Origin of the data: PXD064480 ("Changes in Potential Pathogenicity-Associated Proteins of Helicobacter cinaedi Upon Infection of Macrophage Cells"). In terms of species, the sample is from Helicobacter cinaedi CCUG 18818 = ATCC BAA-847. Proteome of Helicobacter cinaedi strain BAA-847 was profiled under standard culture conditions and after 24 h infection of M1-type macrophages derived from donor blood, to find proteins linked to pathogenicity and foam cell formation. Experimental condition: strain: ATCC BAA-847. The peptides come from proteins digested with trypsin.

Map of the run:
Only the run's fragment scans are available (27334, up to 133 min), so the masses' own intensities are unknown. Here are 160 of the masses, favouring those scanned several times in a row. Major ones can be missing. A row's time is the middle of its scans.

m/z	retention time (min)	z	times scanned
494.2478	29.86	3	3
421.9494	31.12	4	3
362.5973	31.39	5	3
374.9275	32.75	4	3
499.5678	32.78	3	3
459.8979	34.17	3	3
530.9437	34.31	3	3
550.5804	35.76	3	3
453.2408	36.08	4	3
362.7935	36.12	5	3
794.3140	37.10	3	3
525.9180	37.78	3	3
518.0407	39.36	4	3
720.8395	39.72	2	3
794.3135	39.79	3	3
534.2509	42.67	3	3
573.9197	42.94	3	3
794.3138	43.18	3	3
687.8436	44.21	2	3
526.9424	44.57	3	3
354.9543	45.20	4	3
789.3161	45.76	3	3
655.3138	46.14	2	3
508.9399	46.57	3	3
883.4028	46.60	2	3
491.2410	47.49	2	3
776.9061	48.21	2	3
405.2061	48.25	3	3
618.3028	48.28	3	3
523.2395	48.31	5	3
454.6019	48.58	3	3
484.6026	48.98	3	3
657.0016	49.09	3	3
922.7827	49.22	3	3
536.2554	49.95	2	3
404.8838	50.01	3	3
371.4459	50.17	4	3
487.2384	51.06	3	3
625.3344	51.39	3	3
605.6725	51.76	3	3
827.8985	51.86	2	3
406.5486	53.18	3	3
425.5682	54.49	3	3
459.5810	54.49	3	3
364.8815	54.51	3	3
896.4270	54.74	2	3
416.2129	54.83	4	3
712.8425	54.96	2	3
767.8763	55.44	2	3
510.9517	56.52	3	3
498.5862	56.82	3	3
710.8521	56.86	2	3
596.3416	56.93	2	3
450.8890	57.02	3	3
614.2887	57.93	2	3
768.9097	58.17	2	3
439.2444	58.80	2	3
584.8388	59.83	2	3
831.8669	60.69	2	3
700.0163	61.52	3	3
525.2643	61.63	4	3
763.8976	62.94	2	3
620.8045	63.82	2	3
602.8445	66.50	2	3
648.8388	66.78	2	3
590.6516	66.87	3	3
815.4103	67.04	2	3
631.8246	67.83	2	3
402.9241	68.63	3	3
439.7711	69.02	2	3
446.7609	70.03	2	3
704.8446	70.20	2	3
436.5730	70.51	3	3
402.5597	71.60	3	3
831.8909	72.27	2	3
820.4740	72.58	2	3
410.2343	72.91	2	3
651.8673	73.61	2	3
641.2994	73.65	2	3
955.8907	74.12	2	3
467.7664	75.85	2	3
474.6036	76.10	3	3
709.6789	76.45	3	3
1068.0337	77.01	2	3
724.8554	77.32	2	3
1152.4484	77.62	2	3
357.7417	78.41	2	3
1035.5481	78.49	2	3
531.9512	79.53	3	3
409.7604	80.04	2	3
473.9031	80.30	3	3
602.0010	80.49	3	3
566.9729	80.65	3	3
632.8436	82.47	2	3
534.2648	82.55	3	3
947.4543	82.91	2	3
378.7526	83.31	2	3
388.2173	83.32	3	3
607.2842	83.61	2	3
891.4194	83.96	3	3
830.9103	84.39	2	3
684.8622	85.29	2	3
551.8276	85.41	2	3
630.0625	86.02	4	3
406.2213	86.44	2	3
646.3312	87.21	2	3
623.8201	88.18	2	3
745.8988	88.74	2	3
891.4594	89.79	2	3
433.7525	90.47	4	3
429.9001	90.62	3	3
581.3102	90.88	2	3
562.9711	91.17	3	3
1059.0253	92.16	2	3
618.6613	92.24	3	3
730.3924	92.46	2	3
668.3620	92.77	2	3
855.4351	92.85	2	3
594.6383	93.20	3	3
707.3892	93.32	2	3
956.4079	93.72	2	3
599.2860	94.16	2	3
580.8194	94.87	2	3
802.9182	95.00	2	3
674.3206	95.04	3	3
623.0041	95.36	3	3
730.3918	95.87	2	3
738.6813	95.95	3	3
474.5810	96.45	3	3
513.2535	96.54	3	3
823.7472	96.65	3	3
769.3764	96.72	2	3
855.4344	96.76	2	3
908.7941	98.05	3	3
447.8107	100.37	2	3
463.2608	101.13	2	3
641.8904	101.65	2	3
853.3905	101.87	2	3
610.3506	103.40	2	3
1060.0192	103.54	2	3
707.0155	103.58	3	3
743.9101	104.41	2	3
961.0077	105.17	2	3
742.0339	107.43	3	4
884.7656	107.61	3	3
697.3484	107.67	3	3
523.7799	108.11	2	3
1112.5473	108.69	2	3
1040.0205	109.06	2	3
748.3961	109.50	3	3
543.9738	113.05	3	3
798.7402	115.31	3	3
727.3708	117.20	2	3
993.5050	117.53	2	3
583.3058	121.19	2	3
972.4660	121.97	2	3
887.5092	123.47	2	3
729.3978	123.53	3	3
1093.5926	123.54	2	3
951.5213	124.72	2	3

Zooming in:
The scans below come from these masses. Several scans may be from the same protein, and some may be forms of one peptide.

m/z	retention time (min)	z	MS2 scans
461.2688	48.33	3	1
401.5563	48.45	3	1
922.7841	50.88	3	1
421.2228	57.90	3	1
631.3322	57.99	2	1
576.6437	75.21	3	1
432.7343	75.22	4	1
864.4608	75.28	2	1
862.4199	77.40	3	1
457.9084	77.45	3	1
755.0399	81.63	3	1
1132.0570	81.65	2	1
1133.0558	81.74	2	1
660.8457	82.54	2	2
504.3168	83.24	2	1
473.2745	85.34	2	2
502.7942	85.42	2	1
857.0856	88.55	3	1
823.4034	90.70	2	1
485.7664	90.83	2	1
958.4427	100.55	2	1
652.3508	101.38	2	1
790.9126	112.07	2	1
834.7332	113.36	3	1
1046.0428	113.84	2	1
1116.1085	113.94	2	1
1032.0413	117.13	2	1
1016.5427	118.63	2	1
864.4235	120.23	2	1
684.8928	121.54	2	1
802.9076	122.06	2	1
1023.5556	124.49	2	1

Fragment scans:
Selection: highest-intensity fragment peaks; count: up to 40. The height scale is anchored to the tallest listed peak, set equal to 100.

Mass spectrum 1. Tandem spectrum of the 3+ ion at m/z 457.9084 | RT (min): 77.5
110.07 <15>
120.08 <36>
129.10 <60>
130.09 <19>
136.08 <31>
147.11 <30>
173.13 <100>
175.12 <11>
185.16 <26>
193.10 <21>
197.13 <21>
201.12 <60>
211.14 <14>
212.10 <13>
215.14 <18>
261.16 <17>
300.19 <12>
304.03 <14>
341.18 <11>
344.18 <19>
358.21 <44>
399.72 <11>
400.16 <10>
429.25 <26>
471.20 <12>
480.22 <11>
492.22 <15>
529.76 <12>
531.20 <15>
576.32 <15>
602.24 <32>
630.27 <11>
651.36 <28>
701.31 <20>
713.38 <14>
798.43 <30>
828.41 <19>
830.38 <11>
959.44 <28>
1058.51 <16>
Ion assignments: 110.07 = imm H; 120.08 = imm F; 129.10 = y1-H2O; 130.09 = y1-NH3; 147.11 = y1; 173.13 = a2; 201.12 = b2; 212.10 = internal-PN; 261.16 = y2; 300.19 = internal-SLV; 341.18 = y3-NH3; 358.21 = y3; 400.16 = internal-DHF; 429.25 = y4; 471.20 = internal-DHFA; 480.22 = y8++; 529.76 = y9++; 531.20 = internal-MDHF; 576.32 = y5; 713.38 = y6; 828.41 = y7; 959.44 = y8; 1058.51 = y9
Suggested sequence: ISLVMDHFAPNK
How sure: high
From: 3-isopropylmalate dehydratase large subunit (leuC, A0AAI8MPM1)

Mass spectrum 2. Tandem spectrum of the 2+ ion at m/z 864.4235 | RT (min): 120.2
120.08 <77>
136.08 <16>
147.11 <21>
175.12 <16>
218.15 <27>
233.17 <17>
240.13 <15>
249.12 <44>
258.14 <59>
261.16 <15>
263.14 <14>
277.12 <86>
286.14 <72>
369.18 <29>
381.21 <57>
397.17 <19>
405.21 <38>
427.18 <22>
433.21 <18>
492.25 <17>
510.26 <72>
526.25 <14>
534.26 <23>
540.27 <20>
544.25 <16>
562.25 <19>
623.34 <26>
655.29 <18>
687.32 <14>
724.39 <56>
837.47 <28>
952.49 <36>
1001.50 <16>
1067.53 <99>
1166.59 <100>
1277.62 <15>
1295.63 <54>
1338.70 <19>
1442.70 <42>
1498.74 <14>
Ion assignments: 120.08 = imm F; 136.08 = imm Y; 147.11 = y1; 218.15 = y2; 233.17 = internal-IF-CO; 249.12 = internal-FE-CO; 258.14 = a3; 261.16 = internal-IF; 277.12 = internal-FE; 286.14 = b3; 381.21 = y3; 405.21 = a4; 433.21 = b4; 492.25 = y4-H2O; 510.26 = y4; 534.26 = a5; 562.25 = b5; 623.34 = y5; 724.39 = y6; 837.47 = y7; 952.49 = y8; 1067.53 = y9; 1166.59 = y10; 1277.62 = y11-H2O; 1295.63 = y11; 1442.70 = y12
Suggested sequence: N(+0.98)GIFEVDDITIEYAK
How sure: high
From: 3-isopropylmalate dehydratase large subunit (leuC, A0AAI8MPM1)

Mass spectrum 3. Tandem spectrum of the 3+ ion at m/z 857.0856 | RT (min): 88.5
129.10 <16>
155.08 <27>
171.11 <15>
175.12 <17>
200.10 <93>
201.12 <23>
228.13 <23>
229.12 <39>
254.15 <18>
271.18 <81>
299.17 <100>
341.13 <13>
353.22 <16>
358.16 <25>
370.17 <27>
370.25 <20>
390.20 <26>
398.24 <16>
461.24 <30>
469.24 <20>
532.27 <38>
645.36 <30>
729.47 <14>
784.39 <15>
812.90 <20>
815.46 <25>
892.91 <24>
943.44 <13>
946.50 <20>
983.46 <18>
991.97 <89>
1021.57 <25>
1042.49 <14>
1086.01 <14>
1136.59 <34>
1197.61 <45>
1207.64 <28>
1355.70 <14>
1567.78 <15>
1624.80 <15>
Ion assignments: 129.10 = y1-H2O; 155.08 = internal-GP; 171.11 = internal-AV; 200.10 = b3; 228.13 = internal-GAV; 271.18 = a4; 299.17 = b4; 370.25 = a5; 390.20 = y3; 398.24 = b5; 461.24 = y4; 532.27 = y5; 645.36 = y6; 784.39 = y15++; 812.90 = y16++; 815.46 = y8; 892.91 = y17++; 943.44 = y18++; 946.50 = y9; 983.46 = b11-H2O; 991.97 = y19++; 1042.49 = y20++; 1086.01 = y21++; 1197.61 = y12; 1567.78 = y15; 1624.80 = y16
Suggested sequence: AGAVVSTPTC(+57.02)GPC(+57.02)LGGHMGILAANEK selected as M+1
How sure: high
From: 3-isopropylmalate dehydratase large subunit (leuC, A0AAI8MPM1)

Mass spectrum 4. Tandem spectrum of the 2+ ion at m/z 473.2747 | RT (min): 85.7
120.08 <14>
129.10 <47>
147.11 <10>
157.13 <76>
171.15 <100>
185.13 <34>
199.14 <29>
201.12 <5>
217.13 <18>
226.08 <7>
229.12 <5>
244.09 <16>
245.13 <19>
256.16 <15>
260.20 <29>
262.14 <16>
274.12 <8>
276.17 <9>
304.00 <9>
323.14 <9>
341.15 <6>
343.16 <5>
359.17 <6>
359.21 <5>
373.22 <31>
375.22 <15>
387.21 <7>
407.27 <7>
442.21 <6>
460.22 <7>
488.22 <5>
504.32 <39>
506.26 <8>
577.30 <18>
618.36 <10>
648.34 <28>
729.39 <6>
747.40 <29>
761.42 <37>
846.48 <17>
Ion assignments: 129.10 = y1-H2O; 147.11 = y1; 157.13 = a2; 185.13 = b2; 256.16 = internal-LAA; 262.14 = y2; 274.12 = internal-AAM; 375.22 = y3; 387.21 = internal-LAAM; 506.26 = y4; 577.30 = y5; 648.34 = y6; 761.42 = y7
Suggested sequence: AILAAMLDK
How sure: high
From: DnaA initiator-associating factor for replication initiation HobA (HCBAA847_0282, A0AAI8MHF5)

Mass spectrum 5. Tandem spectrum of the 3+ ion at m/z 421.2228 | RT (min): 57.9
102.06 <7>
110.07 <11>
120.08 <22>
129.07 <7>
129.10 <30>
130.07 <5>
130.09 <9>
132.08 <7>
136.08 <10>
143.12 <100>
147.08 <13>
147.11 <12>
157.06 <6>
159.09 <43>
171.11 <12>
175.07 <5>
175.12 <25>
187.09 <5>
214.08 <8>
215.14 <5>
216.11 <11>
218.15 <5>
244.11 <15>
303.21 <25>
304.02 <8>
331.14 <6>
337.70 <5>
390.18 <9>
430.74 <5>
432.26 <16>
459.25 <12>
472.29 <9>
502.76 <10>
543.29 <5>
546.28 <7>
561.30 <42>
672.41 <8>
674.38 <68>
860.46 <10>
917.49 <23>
Ion assignments: 102.06 = imm E; 143.12 = a2; 147.08 = internal-SS-CO; 157.06 = internal-SS-H2O; 159.09 = imm W; 171.11 = b2; 175.07 = internal-SS; 175.12 = y1; 216.11 = internal-GW-CO; 244.11 = internal-GW; 303.21 = y2; 331.14 = internal-SGW; 337.70 = y5++; 430.74 = y6++; 432.26 = y3; 459.25 = y7++; 502.76 = y8++; 543.29 = y4-H2O; 546.28 = y9++; 561.30 = y4; 674.38 = y5; 860.46 = y6; 917.49 = y7
Suggested sequence: GISSGWLEEKR
How sure: high
From: DnaA initiator-associating factor for replication initiation HobA (HCBAA847_0282, A0AAI8MHF5)

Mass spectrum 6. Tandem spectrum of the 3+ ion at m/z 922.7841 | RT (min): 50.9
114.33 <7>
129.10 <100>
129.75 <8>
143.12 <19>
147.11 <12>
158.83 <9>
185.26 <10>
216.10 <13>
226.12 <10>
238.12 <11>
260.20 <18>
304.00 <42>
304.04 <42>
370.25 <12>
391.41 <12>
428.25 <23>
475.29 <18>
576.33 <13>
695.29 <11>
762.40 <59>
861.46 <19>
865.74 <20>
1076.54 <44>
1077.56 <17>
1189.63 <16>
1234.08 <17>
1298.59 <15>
Ion assignments: nothing assigned
Suggested sequence: no confident match

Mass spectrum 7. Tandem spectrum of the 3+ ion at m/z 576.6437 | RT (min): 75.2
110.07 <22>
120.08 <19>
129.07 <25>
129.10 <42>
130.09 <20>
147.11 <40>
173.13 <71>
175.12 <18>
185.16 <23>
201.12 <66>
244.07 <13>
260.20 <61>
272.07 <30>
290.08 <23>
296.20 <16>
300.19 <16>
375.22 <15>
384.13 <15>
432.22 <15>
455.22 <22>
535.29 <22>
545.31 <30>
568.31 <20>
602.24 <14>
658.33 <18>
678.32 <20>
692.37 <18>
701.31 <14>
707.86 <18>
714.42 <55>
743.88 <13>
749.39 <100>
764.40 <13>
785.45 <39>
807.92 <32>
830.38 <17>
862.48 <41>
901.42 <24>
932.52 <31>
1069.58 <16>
Compared with scan 1, the neutral mass is about 356.21 Da heavier. Shared peaks include that scan's b2 and y1. Moved by the same mass, divided by the ion's charge: that scan's y3 to 714.42 (y6 here), y4 to 785.45 (y7 here), y5 to 932.52 (y8 here), y6 to 1069.58 (y9 here), y8++ to 658.33 (y11++ here).
Ion assignments: 110.07 = imm H; 120.08 = imm F; 129.10 = y1-H2O; 130.09 = y1-NH3; 147.11 = y1; 173.13 = a2; 201.12 = b2; 260.20 = y2; 296.20 = b3-H2O; 300.19 = internal-SLV; 375.22 = y3; 384.13 = internal-MDH; 455.22 = internal-PNKD; 535.29 = y9++; 568.31 = internal-PNKDI; 658.33 = y11++; 707.86 = y12++; 714.42 = y6; 764.40 = y13++; 785.45 = y7; 807.92 = y14++; 932.52 = y8; 1069.58 = y9
Suggested sequence: ISLVMDHFAPNKDIK
How sure: high
From: 3-isopropylmalate dehydratase large subunit (leuC, A0AAI8MPM1)

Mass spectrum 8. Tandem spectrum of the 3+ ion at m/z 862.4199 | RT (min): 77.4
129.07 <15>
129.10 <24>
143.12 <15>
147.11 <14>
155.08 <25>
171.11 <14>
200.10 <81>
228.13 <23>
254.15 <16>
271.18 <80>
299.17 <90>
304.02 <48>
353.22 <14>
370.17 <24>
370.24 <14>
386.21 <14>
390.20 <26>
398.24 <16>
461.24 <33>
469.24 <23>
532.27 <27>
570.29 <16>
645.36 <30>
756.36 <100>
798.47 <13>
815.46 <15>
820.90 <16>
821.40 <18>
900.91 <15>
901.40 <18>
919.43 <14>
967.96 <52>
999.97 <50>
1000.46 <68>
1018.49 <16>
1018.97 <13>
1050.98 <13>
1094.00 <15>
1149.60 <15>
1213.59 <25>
Ion assignments: 129.07 = b2; 129.10 = y1-H2O; 143.12 = internal-AV-CO; 147.11 = y1; 155.08 = internal-GP; 171.11 = internal-AV; 200.10 = b3; 228.13 = internal-GAV; 271.18 = a4; 299.17 = b4; 370.24 = a5; 390.20 = y3; 398.24 = b5; 461.24 = y4; 532.27 = y5; 645.36 = y6; 815.46 = y8; 820.90 = y16++; 821.40 = y16++ isotope; 900.91 = y17++; 967.96 = y19-CH4SO++; 999.97 = y19++; 1094.00 = y21++; 1149.60 = y12-CH4SO; 1213.59 = y12
Suggested sequence: AGAVVSTPTC(+57.02)GPC(+57.02)LGGHM(+15.99)GILAANEK selected as M+1
How sure: high
From: 3-isopropylmalate dehydratase large subunit (leuC, A0AAI8MPM1)

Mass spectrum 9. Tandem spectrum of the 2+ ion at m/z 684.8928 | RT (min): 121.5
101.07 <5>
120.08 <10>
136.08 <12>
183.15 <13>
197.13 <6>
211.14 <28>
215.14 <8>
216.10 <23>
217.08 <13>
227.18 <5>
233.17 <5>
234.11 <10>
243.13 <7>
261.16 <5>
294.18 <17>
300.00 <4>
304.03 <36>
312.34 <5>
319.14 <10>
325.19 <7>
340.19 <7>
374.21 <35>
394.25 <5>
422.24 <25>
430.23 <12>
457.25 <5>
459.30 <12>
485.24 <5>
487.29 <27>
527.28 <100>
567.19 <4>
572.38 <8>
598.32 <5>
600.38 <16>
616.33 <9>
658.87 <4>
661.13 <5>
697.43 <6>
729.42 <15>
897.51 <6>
Ion assignments: 101.07 = imm Q; 136.08 = imm Y; 183.15 = internal-PL-CO; 197.13 = internal-PV; 211.14 = internal-PL; 215.14 = a2; 216.10 = y2-H2O; 217.08 = y2-NH3; 227.18 = internal-IL; 234.11 = y2; 243.13 = b2; 294.18 = internal-PPV; 325.19 = internal-PVQ; 340.19 = b3; 374.21 = internal-PLY; 422.24 = internal-PPVQ; 430.23 = y4; 487.29 = internal-PLYI; 527.28 = y5; 598.32 = b5-H2O; 600.38 = internal-PLYIL; 616.33 = b5; 697.43 = internal-PLYILP; 729.42 = b6
Suggested sequence: IEPLYILPPVQS
How sure: high
From: Universal bacterial protein YeaZ (HCBAA847_0075, A0AAI8QG33)

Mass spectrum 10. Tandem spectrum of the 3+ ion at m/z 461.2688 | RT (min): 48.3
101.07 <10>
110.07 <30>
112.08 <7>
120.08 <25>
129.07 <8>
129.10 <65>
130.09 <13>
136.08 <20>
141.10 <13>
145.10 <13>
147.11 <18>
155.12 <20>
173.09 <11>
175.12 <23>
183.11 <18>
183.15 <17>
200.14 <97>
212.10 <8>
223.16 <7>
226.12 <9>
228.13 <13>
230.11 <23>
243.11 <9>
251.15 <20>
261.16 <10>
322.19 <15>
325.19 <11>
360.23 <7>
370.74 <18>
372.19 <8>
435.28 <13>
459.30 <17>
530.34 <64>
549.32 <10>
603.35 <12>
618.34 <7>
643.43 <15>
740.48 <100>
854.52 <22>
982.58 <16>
Ion assignments: nothing assigned
Suggested sequence: no reliable match

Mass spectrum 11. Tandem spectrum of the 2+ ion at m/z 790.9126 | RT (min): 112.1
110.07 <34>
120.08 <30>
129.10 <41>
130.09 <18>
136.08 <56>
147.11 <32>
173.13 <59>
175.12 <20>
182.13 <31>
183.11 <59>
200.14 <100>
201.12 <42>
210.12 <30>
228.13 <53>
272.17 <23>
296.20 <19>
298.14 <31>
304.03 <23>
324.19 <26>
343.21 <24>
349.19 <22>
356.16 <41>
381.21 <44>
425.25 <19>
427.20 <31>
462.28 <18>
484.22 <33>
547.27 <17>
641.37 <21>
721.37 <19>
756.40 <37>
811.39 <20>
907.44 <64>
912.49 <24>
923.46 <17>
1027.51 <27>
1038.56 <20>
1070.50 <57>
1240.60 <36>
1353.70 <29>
Ion assignments: 129.10 = y1-H2O; 130.09 = y1-NH3; 136.08 = imm Y; 147.11 = y1; 200.14 = a2; 210.12 = b2-H2O; 228.13 = b2; 324.19 = b3-NH3; 349.19 = y3; 381.21 = b4-NH3; 462.28 = y4; 721.37 = y6; 907.44 = y8; 1070.50 = y9; 1240.60 = y11; 1353.70 = y12
Suggested sequence: QVIGLYGEMQLAMK
How sure: high
From: Uncharacterized protein (HCBAA847_2283, A0AAI8MPR2)

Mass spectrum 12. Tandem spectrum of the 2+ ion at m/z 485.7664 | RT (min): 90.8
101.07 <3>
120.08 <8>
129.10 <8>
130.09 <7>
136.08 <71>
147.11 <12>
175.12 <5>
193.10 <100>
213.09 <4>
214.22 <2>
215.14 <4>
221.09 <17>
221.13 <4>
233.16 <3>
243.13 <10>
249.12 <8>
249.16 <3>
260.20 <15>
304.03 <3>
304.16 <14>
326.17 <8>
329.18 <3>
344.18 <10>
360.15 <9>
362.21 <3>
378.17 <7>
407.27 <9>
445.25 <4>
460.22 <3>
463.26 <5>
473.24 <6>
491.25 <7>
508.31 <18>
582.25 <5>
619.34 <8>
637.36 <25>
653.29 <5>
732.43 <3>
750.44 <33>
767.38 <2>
Ion assignments: 120.08 = imm F; 129.10 = y1-H2O; 130.09 = y1-NH3; 136.08 = imm Y; 147.11 = y1; 193.10 = a2; 215.14 = internal-LE-CO; 221.09 = b2; 221.13 = internal-TF-CO; 243.13 = internal-LE; 249.12 = internal-TF; 260.20 = y2; 326.17 = internal-LET-H2O; 344.18 = internal-LET; 360.15 = internal-ETF-H2O; 362.21 = internal-TFI; 378.17 = internal-ETF; 407.27 = y3; 491.25 = internal-LETF; 508.31 = y4; 619.34 = y5-H2O; 637.36 = y5; 732.43 = y6-H2O; 750.44 = y6
Suggested sequence: GYLETFIK
How sure: high
From: 3-isopropylmalate dehydratase large subunit (leuC, A0AAI8MPM1)
Further peaks fit a co-eluting peptide: QSIMVQLAYDER (3+, m/z 484.91): 175.12 = y1; 304.16 = y2; 329.18 = b3; 460.22 = b4; 582.25 = y4; 653.29 = y5

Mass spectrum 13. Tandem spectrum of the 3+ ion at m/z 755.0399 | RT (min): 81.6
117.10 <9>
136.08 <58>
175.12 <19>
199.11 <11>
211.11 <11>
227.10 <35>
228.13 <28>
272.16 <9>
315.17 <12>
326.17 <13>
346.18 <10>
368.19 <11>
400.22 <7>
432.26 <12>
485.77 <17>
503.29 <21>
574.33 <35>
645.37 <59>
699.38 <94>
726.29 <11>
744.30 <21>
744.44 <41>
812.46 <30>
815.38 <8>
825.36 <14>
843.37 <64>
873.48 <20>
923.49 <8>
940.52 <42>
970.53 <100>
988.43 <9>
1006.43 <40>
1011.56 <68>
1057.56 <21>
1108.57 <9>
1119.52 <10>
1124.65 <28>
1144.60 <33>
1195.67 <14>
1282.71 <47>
Ion assignments: 136.08 = imm Y; 175.12 = y1; 199.11 = internal-PE-CO; 227.10 = internal-PE; 326.17 = internal-PEV; 432.26 = y4; 485.77 = y10++; 503.29 = y5; 574.33 = y6; 645.37 = y7; 726.29 = b7-H2O; 744.30 = b7; 744.44 = y8; 815.38 = a8; 825.36 = b8-H2O; 843.37 = b8; 873.48 = y9; 970.53 = y10; 988.43 = b9-H2O; 1006.43 = b9; 1057.56 = y11; 1119.52 = b10; 1144.60 = y12
Suggested sequence: MGHTTSEVYLSSPEVAAASAVR
How sure: high
From: 3-isopropylmalate dehydratase large subunit (leuC, A0AAI8MPM1)
Further peaks fit a co-eluting peptide: VQSALAQLPAEVQR (2+, m/z 755.42): 228.13 = b2; 315.17 = b3; 699.38 = y6; 812.46 = y7; 940.52 = y8; 1011.56 = y9; 1124.65 = y10; 1195.67 = y11; 1282.71 = y12

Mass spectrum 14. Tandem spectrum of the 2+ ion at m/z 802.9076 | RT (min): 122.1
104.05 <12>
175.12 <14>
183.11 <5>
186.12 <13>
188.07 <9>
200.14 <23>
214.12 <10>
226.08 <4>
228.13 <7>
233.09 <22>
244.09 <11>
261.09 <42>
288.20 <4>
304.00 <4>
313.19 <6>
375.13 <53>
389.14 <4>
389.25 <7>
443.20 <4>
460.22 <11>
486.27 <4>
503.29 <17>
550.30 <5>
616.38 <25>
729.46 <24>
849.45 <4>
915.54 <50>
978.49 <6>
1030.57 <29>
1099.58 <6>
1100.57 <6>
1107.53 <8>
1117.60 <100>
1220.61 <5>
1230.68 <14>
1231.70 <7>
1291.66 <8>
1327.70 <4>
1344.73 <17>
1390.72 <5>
Ion assignments: 104.05 = imm M; 175.12 = y1; 200.14 = internal-NI-CO; 226.08 = internal-EN-H2O; 228.13 = internal-NI; 233.09 = a2; 244.09 = internal-EN; 261.09 = b2; 288.20 = y2; 375.13 = b3; 389.25 = y3; 486.27 = y4-NH3; 503.29 = y4; 550.30 = y9-H2O++; 616.38 = y5; 729.46 = y6; 915.54 = y7; 1030.57 = y8; 1099.58 = y9-H2O; 1100.57 = y9-NH3; 1117.60 = y9; 1230.68 = y10; 1327.70 = y11-NH3; 1344.73 = y11
Suggested sequence: MENISDWLLNTIR
How sure: high
From: DnaA initiator-associating factor for replication initiation HobA (HCBAA847_0282, A0AAI8MHF5)

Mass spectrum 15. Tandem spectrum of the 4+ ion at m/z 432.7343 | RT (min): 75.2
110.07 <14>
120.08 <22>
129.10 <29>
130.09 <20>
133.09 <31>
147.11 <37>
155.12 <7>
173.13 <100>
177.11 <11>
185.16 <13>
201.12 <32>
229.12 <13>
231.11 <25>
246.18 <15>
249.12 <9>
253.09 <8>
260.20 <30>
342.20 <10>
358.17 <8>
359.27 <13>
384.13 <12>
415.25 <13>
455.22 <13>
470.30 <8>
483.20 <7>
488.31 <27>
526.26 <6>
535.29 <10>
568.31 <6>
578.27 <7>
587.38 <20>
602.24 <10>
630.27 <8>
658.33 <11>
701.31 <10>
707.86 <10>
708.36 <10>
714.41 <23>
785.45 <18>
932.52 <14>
Same neutral mass as scan 7, at another charge and at about the same time. Recurring here: scan 7's y1, y2, y6, y7, y8, y9++, y11++ and y12++.
Ion assignments: 110.07 = imm H; 120.08 = imm F; 129.10 = y1-H2O; 130.09 = y1-NH3; 147.11 = y1; 173.13 = a2; 201.12 = b2; 229.12 = internal-DI; 253.09 = internal-DH; 260.20 = y2; 358.17 = internal-NKD; 384.13 = internal-MDH; 483.20 = internal-VMDH; 535.29 = y9++; 568.31 = internal-PNKDI; 658.33 = y11++; 707.86 = y12++; 708.36 = y12++ isotope; 714.41 = y6; 785.45 = y7; 932.52 = y8
Suggested sequence: ISLVMDHFAPNKDIK
How sure: high
From: 3-isopropylmalate dehydratase large subunit (leuC, A0AAI8MPM1)

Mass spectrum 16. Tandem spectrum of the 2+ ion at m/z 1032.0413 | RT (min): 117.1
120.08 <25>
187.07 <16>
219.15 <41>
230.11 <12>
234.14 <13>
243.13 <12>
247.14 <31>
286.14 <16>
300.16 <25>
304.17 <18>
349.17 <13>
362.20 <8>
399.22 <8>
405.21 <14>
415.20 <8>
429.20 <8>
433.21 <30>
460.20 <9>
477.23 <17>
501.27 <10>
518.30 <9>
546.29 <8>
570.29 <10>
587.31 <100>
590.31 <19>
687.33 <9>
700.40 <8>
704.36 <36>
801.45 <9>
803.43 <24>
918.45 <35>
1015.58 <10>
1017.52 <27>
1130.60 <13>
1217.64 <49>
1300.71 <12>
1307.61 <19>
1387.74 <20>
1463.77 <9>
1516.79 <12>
Ion assignments: nothing assigned
Suggested sequence: unknown

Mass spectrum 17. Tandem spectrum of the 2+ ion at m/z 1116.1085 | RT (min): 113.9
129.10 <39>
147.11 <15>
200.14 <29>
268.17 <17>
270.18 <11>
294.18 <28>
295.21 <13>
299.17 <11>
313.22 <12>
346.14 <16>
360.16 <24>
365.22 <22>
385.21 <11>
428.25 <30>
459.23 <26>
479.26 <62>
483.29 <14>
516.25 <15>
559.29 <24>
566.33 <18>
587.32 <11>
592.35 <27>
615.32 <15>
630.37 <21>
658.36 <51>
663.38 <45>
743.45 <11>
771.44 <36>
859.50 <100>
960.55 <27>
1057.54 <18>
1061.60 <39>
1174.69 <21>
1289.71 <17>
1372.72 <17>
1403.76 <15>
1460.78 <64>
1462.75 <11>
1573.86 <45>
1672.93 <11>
Ion assignments: 129.10 = y1-H2O; 147.11 = y1; 200.14 = b2; 268.17 = internal-PVA; 270.18 = internal-VLG; 294.18 = y2; 295.21 = b3-H2O; 299.17 = internal-AIN; 313.22 = b3; 346.14 = internal-DMV; 360.16 = internal-LDM; 365.22 = y3; 428.25 = b4; 459.23 = internal-LDMV; 479.26 = y4; 559.29 = b5; 566.33 = internal-PVAINA; 592.35 = y5; 630.37 = a6; 658.36 = b6; 663.38 = y6; 771.44 = b7; 859.50 = y8; 960.55 = y9; 1057.54 = b10; 1061.60 = y10; 1174.69 = y11; 1289.71 = y12; 1372.72 = b13; 1403.76 = y13; 1460.78 = y14; 1573.86 = y15; 1672.93 = y16
Suggested sequence: AKLDMVLGNDITTPVAINAFK
How sure: high
From: 3-isopropylmalate dehydratase large subunit (leuC, A0AAI8MPM1)

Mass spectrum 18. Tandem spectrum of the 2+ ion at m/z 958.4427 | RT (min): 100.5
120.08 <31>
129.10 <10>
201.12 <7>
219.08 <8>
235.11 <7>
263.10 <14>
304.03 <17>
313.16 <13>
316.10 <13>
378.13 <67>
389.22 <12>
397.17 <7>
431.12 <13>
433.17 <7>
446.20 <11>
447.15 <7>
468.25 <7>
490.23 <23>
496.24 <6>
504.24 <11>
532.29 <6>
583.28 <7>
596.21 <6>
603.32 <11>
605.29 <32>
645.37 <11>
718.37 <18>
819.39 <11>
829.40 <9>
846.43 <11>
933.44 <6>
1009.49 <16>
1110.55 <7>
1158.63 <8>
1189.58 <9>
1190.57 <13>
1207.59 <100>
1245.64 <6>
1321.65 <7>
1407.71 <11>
Ion assignments: 120.08 = imm F; 129.10 = y1-H2O; 201.12 = internal-SL; 219.08 = internal-MS; 235.11 = a2; 263.10 = b2; 378.13 = b3; 389.22 = y3; 490.23 = internal-PTYQ; 496.24 = y8-H2O++; 504.24 = y4; 596.21 = b5; 603.32 = internal-PTYQI; 605.29 = y5; 718.37 = y6; 829.40 = y7-NH3; 846.43 = y7; 1009.49 = y8; 1110.55 = y9; 1189.58 = y10-H2O; 1190.57 = y10-NH3; 1207.59 = y10; 1407.71 = y12
Suggested sequence: FDDMSLPTYQITDNQK
How sure: high
From: Uncharacterized protein (HCBAA847_2283, A0AAI8MPR2)

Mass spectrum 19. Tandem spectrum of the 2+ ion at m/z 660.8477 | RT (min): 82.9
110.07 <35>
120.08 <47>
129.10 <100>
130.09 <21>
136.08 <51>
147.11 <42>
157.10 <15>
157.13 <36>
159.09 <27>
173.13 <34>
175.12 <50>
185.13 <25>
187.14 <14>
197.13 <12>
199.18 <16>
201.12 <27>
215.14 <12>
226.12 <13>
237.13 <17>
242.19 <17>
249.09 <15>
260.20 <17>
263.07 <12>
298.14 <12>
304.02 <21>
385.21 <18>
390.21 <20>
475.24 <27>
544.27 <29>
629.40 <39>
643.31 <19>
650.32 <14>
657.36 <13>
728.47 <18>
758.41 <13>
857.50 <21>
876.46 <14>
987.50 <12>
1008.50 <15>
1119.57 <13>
Ion assignments: 129.10 = y1-H2O; 130.09 = y1-NH3; 147.11 = y1; 173.13 = a2; 201.12 = b2; 242.19 = y2-H2O; 260.20 = y2; 298.14 = b3-H2O; 629.40 = y6; 728.47 = y7; 857.50 = y8; 987.50 = y9-NH3; 1119.57 = y10
Suggested sequence: LSDM(+15.99)EVAANILK selected as M+1
How sure: high
From: 3-isopropylmalate dehydratase large subunit (leuC, A0AAI8MPM1)

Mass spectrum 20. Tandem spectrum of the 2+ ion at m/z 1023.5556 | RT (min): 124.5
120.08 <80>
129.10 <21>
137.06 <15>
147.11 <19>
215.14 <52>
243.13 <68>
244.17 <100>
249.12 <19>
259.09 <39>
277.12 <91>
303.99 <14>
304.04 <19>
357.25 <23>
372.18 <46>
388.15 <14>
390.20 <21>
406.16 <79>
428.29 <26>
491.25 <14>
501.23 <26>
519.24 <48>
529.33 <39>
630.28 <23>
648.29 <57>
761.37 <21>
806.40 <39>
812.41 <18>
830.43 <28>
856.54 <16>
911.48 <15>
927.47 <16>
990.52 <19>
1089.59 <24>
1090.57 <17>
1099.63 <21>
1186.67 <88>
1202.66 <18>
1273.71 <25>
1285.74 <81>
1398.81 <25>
Ion assignments: 120.08 = imm F; 129.10 = y1-H2O; 147.11 = y1; 215.14 = a2; 243.13 = b2; 244.17 = y2; 249.12 = internal-FE-CO; 259.09 = internal-EE; 277.12 = internal-FE; 357.25 = y3; 388.15 = internal-FEE-H2O; 390.20 = b3; 406.16 = internal-FEE; 428.29 = y4; 491.25 = a4; 501.23 = b4-H2O; 519.24 = b4; 529.33 = y5; 630.28 = b5-H2O; 648.29 = b5; 761.37 = b6; 856.54 = y8; 1099.63 = y10; 1186.67 = y11; 1285.74 = y12; 1398.81 = y13
Suggested sequence: ELFEEIVSNELTLTALPK
How sure: high
From: Universal bacterial protein YeaZ (HCBAA847_0075, A0AAI8QG33)

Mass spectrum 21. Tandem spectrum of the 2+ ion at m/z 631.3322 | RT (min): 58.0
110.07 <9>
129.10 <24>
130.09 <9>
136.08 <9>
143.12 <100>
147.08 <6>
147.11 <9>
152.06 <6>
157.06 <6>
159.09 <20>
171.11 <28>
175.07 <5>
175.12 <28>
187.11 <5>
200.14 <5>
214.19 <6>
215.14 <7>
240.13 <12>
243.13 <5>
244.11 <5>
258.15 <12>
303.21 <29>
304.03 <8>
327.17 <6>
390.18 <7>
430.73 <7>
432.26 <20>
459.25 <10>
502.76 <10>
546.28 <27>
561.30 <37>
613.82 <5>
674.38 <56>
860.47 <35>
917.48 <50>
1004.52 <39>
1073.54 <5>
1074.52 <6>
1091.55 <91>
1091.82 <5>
Same neutral mass as scan 5, at another charge and at about the same time. The peaks in common include scan 5's y4, y5, y6, y6++, y7, y7++, y8++ and y9++.
Ion assignments: 143.12 = a2; 147.08 = internal-SS-CO; 157.06 = internal-SS-H2O; 159.09 = imm W; 171.11 = b2; 175.07 = internal-SS; 175.12 = y1; 215.14 = internal-LE-CO; 240.13 = b3-H2O; 243.13 = internal-LE; 244.11 = internal-GW; 258.15 = b3; 303.21 = y2; 327.17 = b4-H2O; 430.73 = y6++; 432.26 = y3; 459.25 = y7++; 502.76 = y8++; 546.28 = y9++; 561.30 = y4; 674.38 = y5; 860.47 = y6; 917.48 = y7; 1004.52 = y8; 1073.54 = y9-H2O; 1074.52 = y9-NH3; 1091.55 = y9
Suggested sequence: GISSGWLEEKR
How sure: high
From: DnaA initiator-associating factor for replication initiation HobA (HCBAA847_0282, A0AAI8MHF5)

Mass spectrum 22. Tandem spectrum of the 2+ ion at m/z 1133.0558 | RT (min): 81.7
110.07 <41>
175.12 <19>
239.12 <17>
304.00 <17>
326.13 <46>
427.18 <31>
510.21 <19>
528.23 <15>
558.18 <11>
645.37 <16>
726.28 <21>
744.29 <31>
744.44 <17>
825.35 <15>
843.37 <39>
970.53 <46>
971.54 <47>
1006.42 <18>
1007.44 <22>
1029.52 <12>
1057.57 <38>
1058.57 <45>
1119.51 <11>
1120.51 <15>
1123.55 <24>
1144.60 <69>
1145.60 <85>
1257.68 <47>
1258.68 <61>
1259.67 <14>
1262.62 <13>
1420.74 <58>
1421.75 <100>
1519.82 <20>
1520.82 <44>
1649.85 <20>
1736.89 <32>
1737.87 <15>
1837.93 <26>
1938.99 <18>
Ion assignments: 110.07 = imm H; 175.12 = y1; 239.12 = internal-HT; 326.13 = b3; 427.18 = b4; 510.21 = b5-H2O; 528.23 = b5; 645.37 = y7; 726.28 = b7-H2O; 744.29 = b7; 744.44 = y8; 825.35 = b8-H2O; 843.37 = b8; 970.53 = y10; 971.54 = y10 isotope; 1006.42 = b9; 1029.52 = y20-NH3++; 1057.57 = y11; 1058.57 = y11 isotope; 1119.51 = b10; 1120.51 = b10 isotope; 1123.55 = prec-NH3++; 1144.60 = y12; 1145.60 = y12 isotope; 1257.68 = y13; 1258.68 = y13 isotope; 1420.74 = y14; 1421.75 = y14 isotope; 1519.82 = y15; 1520.82 = y15 isotope
Suggested sequence: MGHTTSEVYLSSPEVAAASAVR selected as M+2
How sure: high
From: 3-isopropylmalate dehydratase large subunit (leuC, A0AAI8MPM1)

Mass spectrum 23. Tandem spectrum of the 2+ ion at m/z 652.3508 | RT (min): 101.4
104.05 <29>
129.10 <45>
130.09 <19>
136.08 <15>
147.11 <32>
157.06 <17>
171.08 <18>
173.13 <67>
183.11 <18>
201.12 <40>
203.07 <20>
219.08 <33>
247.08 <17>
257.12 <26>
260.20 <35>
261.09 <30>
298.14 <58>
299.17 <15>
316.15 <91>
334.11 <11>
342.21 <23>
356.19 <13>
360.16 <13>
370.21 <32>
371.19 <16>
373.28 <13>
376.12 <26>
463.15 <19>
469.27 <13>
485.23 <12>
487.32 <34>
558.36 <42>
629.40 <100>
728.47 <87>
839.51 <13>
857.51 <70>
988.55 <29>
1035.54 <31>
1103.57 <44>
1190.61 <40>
Ion assignments: 104.05 = imm M; 129.10 = y1-H2O; 130.09 = y1-NH3; 147.11 = y1; 173.13 = a2; 183.11 = b2-H2O; 201.12 = b2; 203.07 = internal-SD; 219.08 = internal-DM-CO; 247.08 = internal-DM; 257.12 = internal-AAN; 260.20 = y2; 261.09 = internal-ME; 298.14 = b3-H2O; 299.17 = internal-ANI; 316.15 = b3; 334.11 = internal-SDM; 356.19 = internal-VAAN; 360.16 = internal-MEV; 370.21 = internal-AANI; 371.19 = internal-EVAA; 373.28 = y3; 376.12 = internal-DME; 463.15 = internal-SDME; 487.32 = y4; 558.36 = y5; 629.40 = y6; 728.47 = y7; 857.51 = y8; 988.55 = y9; 1103.57 = y10; 1190.61 = y11
Suggested sequence: LSDMEVAANILK
How sure: high
From: 3-isopropylmalate dehydratase large subunit (leuC, A0AAI8MPM1)

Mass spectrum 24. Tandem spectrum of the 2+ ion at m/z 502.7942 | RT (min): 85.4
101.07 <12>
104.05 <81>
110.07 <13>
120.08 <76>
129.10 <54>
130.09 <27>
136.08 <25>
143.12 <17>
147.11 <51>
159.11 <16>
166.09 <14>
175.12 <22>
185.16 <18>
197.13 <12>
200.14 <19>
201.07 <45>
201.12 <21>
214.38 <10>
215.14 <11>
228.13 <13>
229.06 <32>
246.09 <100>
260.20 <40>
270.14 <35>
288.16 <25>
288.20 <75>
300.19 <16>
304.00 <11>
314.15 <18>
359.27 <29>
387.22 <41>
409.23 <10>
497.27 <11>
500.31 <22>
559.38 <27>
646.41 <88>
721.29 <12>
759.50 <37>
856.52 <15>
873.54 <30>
Ion assignments: 104.05 = imm M; 129.10 = y1-H2O; 130.09 = y1-NH3; 147.11 = y1; 200.14 = internal-NI-CO; 201.12 = internal-IS; 228.13 = internal-NI; 229.06 = b2-NH3; 246.09 = b2; 260.20 = y2; 270.14 = internal-ISS-H2O; 288.16 = internal-ISS; 300.19 = internal-SIV; 359.27 = y3; 387.22 = internal-SSIV; 559.38 = y5; 646.41 = y6; 759.50 = y7; 856.52 = y8-NH3; 873.54 = y8
Suggested sequence: MNISSIVIK
How sure: high
From: Chaperone NapD (napD, A0AAI8MMM8)

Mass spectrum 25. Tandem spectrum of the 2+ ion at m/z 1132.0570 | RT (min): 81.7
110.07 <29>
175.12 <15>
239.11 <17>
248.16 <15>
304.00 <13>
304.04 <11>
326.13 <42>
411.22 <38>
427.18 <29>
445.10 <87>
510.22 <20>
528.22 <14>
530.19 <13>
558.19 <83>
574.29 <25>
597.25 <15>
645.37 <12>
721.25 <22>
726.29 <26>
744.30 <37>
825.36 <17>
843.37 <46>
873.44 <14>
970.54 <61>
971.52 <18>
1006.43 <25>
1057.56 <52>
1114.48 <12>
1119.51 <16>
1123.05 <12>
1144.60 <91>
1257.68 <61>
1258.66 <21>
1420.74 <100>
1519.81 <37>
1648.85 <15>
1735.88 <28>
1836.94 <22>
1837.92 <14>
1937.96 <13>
Same neutral mass as scan 13, in a different charge state and at about the same time. Recurring here: scan 13's b8, b9, b10, y1, y7, y10, y11 and y12.
Ion assignments: 110.07 = imm H; 175.12 = y1; 239.11 = internal-HT; 326.13 = b3; 427.18 = b4; 510.22 = b5-H2O; 528.22 = b5; 597.25 = b6-H2O; 645.37 = y7; 726.29 = b7-H2O; 744.30 = b7; 825.36 = b8-H2O; 843.37 = b8; 970.54 = y10; 1006.43 = b9; 1057.56 = y11; 1119.51 = b10; 1123.05 = prec-H2O++; 1144.60 = y12; 1257.68 = y13; 1420.74 = y14; 1519.81 = y15; 1648.85 = y16; 1735.88 = y17; 1836.94 = y18; 1937.96 = y19
Suggested sequence: MGHTTSEVYLSSPEVAAASAVR
How sure: high
From: 3-isopropylmalate dehydratase large subunit (leuC, A0AAI8MPM1)

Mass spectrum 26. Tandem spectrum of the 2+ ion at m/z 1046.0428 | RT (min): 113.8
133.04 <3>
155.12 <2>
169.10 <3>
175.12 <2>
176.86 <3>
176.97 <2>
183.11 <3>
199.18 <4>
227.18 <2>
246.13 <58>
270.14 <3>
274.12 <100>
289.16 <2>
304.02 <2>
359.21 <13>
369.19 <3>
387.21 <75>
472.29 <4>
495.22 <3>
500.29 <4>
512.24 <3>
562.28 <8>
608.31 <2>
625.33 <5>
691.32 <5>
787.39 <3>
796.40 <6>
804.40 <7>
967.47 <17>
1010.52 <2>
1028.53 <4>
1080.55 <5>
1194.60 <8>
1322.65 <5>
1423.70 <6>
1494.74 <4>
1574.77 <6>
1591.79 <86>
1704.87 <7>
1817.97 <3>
Ion assignments: 133.04 = a1; 169.10 = internal-PA; 175.12 = y1; 199.18 = internal-II-CO; 227.18 = internal-II; 246.13 = a2; 270.14 = internal-PAT; 274.12 = b2; 289.16 = y2; 359.21 = a3; 369.19 = b3-H2O; 387.21 = b3; 472.29 = a4; 500.29 = b4; 562.28 = y4; 625.33 = internal-PATQNI; 691.32 = y5; 796.40 = y13++; 804.40 = y6; 967.47 = y7; 1080.55 = y8; 1194.60 = y9; 1322.65 = y10; 1423.70 = y11; 1494.74 = y12; 1574.77 = y13-NH3; 1591.79 = y13; 1704.87 = y14; 1817.97 = y15
Suggested sequence: C(+57.02)IIIPATQNIYLEC(+57.02)INR
How sure: high
From: 3-isopropylmalate dehydratase large subunit (leuC, A0AAI8MPM1)

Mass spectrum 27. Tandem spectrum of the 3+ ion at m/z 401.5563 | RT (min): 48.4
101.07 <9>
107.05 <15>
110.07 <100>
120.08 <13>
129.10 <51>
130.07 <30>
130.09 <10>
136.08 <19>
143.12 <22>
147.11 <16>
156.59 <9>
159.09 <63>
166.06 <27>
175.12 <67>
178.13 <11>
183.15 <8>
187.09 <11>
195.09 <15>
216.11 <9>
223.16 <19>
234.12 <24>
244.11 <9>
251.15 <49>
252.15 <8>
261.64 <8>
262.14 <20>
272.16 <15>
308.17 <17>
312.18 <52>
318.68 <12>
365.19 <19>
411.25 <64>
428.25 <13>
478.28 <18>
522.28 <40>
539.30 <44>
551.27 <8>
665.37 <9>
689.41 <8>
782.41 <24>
Ion assignments: 101.07 = imm Q; 110.07 = imm H; 156.59 = y2++; 159.09 = imm W; 175.12 = y1; 195.09 = internal-HG; 216.11 = internal-GW-CO; 223.16 = a2; 244.11 = internal-GW; 251.15 = b2; 261.64 = y4-NH3++; 308.17 = b3; 312.18 = y2; 365.19 = internal-QVH; 411.25 = y3; 478.28 = b5; 522.28 = y4-NH3; 539.30 = y4; 551.27 = internal-WQVH; 782.41 = y6
Suggested sequence: LHGLGWQVHR
How sure: high
From: Uncharacterized protein (HCBAA847_2283, A0AAI8MPR2)

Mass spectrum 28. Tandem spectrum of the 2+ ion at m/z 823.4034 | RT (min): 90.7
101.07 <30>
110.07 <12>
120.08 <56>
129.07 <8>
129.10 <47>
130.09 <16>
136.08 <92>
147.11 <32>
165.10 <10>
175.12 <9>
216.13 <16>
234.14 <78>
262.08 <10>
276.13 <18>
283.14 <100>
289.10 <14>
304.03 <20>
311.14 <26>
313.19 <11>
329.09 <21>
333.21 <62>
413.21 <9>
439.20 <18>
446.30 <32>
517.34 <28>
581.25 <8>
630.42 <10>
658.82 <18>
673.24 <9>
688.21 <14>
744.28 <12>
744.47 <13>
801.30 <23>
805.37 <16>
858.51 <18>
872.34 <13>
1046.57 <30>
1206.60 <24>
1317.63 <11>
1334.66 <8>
Ion assignments: nothing assigned
Suggested sequence: none found

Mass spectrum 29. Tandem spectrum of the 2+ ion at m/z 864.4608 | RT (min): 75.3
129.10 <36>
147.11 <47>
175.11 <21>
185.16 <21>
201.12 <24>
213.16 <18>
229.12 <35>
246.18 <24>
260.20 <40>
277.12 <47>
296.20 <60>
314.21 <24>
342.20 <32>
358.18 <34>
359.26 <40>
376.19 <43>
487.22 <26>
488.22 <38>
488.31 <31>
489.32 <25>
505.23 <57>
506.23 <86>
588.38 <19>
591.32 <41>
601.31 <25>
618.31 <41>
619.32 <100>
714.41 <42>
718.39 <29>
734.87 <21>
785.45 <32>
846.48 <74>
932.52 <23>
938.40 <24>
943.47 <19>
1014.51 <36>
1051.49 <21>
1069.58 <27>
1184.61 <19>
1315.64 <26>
Same neutral mass as scan 15, in a different charge state and at about the same time. Shared peaks include that scan's b2, y1, y2, y6, y7 and y8.
Ion assignments: 129.10 = y1-H2O; 147.11 = y1; 201.12 = b2; 260.20 = y2; 296.20 = b3-H2O; 314.21 = b3; 714.41 = y6; 734.87 = b13++; 785.45 = y7; 932.52 = y8; 943.47 = b8; 1014.51 = b9; 1069.58 = y9; 1184.61 = y10; 1315.64 = y11
Suggested sequence: ISLVMDHFAPNKDIK
How sure: high
From: 3-isopropylmalate dehydratase large subunit (leuC, A0AAI8MPM1)

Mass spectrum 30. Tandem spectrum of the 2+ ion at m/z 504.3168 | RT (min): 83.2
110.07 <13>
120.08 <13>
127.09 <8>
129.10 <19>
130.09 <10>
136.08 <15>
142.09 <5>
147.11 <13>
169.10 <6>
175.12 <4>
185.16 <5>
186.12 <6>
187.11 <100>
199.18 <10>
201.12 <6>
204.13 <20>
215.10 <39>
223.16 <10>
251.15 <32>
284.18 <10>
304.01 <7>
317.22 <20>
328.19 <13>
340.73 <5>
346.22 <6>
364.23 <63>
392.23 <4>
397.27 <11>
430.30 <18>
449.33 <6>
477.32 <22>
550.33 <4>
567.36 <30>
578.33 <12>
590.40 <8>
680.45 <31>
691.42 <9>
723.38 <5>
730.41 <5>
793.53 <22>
Ion assignments: 110.07 = imm H; 129.10 = y1-H2O; 130.09 = y1-NH3; 147.11 = y1; 186.12 = y2-H2O; 187.11 = a2; 204.13 = y2; 215.10 = b2; 223.16 = internal-LH-CO; 251.15 = internal-LH; 284.18 = y5++; 317.22 = y3; 328.19 = b3; 340.73 = y6++; 364.23 = internal-ILH; 397.27 = y7++; 430.30 = y4; 477.32 = internal-ILHI; 550.33 = y5-NH3; 567.36 = y5; 578.33 = b5; 680.45 = y6; 691.42 = b6; 793.53 = y7
Suggested sequence: DVILHIIGK
How sure: high
From: 3-isopropylmalate dehydratase large subunit (leuC, A0AAI8MPM1)

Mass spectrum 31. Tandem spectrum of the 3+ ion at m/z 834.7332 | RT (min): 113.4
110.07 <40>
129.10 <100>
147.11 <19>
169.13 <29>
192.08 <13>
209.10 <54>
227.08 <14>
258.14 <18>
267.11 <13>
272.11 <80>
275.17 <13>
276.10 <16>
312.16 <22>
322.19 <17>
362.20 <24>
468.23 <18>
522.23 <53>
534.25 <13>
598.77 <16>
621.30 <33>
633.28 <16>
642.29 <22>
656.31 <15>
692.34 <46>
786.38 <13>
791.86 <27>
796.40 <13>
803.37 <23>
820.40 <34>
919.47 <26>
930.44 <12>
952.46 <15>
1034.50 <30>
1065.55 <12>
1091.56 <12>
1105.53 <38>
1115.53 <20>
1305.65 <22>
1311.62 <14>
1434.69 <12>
Ion assignments: nothing assigned
Suggested sequence: no reliable match

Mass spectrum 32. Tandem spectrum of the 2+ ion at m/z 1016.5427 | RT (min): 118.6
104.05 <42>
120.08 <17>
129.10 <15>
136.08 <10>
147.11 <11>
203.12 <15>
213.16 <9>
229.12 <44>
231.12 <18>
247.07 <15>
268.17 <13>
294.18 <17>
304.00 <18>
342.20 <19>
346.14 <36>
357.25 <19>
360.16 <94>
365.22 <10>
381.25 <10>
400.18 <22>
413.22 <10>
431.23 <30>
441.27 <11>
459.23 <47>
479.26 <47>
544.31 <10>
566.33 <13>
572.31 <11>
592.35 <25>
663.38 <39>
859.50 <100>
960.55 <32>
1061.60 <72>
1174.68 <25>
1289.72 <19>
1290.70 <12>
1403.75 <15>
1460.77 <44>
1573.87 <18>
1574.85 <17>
Compared with scan 17, the neutral mass is about 199.13 Da lighter. The peaks in common include that scan's y8, y9, y10, y11, y12, y13, y14 and y15. Moved by the same mass: that scan's b4 to 229.12 (b2 here), b5 to 360.16 (b3 here), b6 to 459.23 (b4 here), b7 to 572.31 (b5 here).
Ion assignments: 104.05 = imm M; 120.08 = imm F; 129.10 = y1-H2O; 147.11 = y1; 203.12 = internal-MV-CO; 213.16 = internal-VL; 229.12 = b2; 231.12 = internal-MV; 247.07 = internal-DM; 268.17 = internal-PVA; 294.18 = y2; 346.14 = internal-DMV; 360.16 = b3; 365.22 = y3; 381.25 = internal-PVAI; 400.18 = internal-LGND; 431.23 = a4; 459.23 = b4; 479.26 = y4; 544.31 = a5; 572.31 = b5; 592.35 = y5; 663.38 = y6; 859.50 = y8; 960.55 = y9; 1061.60 = y10; 1174.68 = y11; 1289.72 = y12; 1403.75 = y13; 1460.77 = y14; 1573.87 = y15
Suggested sequence: LDMVLGNDITTPVAINAFK
How sure: high
From: 3-isopropylmalate dehydratase large subunit (leuC, A0AAI8MPM1)

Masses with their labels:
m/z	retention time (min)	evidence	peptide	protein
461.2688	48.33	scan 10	unknown	-
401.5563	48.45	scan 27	LHGLGWQVHR	Uncharacterized protein (A0AAI8MPR2)
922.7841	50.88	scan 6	unknown	-
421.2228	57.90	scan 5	GISSGWLEEKR	DnaA initiator-associating factor for replication initiation HobA (A0AAI8MHF5)
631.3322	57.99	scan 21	GISSGWLEEKR	DnaA initiator-associating factor for replication initiation HobA (A0AAI8MHF5)
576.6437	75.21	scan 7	ISLVMDHFAPNKDIK	leuC
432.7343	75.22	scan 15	ISLVMDHFAPNKDIK	leuC
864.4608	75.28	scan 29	ISLVMDHFAPNKDIK	leuC
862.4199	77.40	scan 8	AGAVVSTPTC(+57.02)GPC(+57.02)LGGHM(+15.99)GILAANEK selected as M+1	leuC
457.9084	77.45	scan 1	ISLVMDHFAPNK	leuC
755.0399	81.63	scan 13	MGHTTSEVYLSSPEVAAASAVR	leuC
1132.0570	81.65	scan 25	MGHTTSEVYLSSPEVAAASAVR	leuC
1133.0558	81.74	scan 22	MGHTTSEVYLSSPEVAAASAVR selected as M+2	leuC
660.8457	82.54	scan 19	LSDM(+15.99)EVAANILK selected as M+1	leuC
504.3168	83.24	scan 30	DVILHIIGK	leuC
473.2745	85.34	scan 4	AILAAMLDK	DnaA initiator-associating factor for replication initiation HobA (A0AAI8MHF5)
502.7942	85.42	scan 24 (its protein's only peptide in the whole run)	MNISSIVIK	napD (rests on one peptide)
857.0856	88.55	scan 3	AGAVVSTPTC(+57.02)GPC(+57.02)LGGHMGILAANEK selected as M+1	leuC
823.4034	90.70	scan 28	unknown	-
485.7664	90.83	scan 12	GYLETFIK	leuC
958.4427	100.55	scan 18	FDDMSLPTYQITDNQK	Uncharacterized protein (A0AAI8MPR2)
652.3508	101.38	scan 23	LSDMEVAANILK	leuC
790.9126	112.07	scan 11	QVIGLYGEMQLAMK	Uncharacterized protein (A0AAI8MPR2)
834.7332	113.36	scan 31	unknown	-
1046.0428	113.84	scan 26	C(+57.02)IIIPATQNIYLEC(+57.02)INR	leuC
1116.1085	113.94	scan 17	AKLDMVLGNDITTPVAINAFK	leuC
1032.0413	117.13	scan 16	unknown	-
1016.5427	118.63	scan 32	LDMVLGNDITTPVAINAFK	leuC
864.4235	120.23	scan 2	N(+0.98)GIFEVDDITIEYAK	leuC
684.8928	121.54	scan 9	IEPLYILPPVQS	Universal bacterial protein YeaZ (A0AAI8QG33)
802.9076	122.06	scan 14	MENISDWLLNTIR	DnaA initiator-associating factor for replication initiation HobA (A0AAI8MHF5)
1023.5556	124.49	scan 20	ELFEEIVSNELTLTALPK	Universal bacterial protein YeaZ (A0AAI8QG33)

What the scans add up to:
- Scans 1, 2, 3, 7, 8, 12, 13, 15, 17, 19, 22, 23, 25, 26, 29, 30 and 32: 11 peptides of 3-isopropylmalate dehydratase large subunit (leuC, A0AAI8MPM1). These scans cover residues 27-47, 60-74, 177-185, 225-239, 305-316, 326-376 and 389-410 of its 420 residues.
- Scans 4, 5, 14 and 21: 3 peptides of DnaA initiator-associating factor for replication initiation HobA (HCBAA847_0282, A0AAI8MHF5). These scans cover residues 1-13, 19-29 and 169-177 of its 182 residues.
- Scans 9 and 20: 2 peptides of Universal bacterial protein YeaZ (HCBAA847_0075, A0AAI8QG33). These scans cover residues 24-41 and 153-164 of its 164 residues.
- Scans 11, 18 and 27: 3 peptides of Uncharacterized protein (HCBAA847_2283, A0AAI8MPR2). These scans cover residues 17-40 and 163-178 of its 214 residues.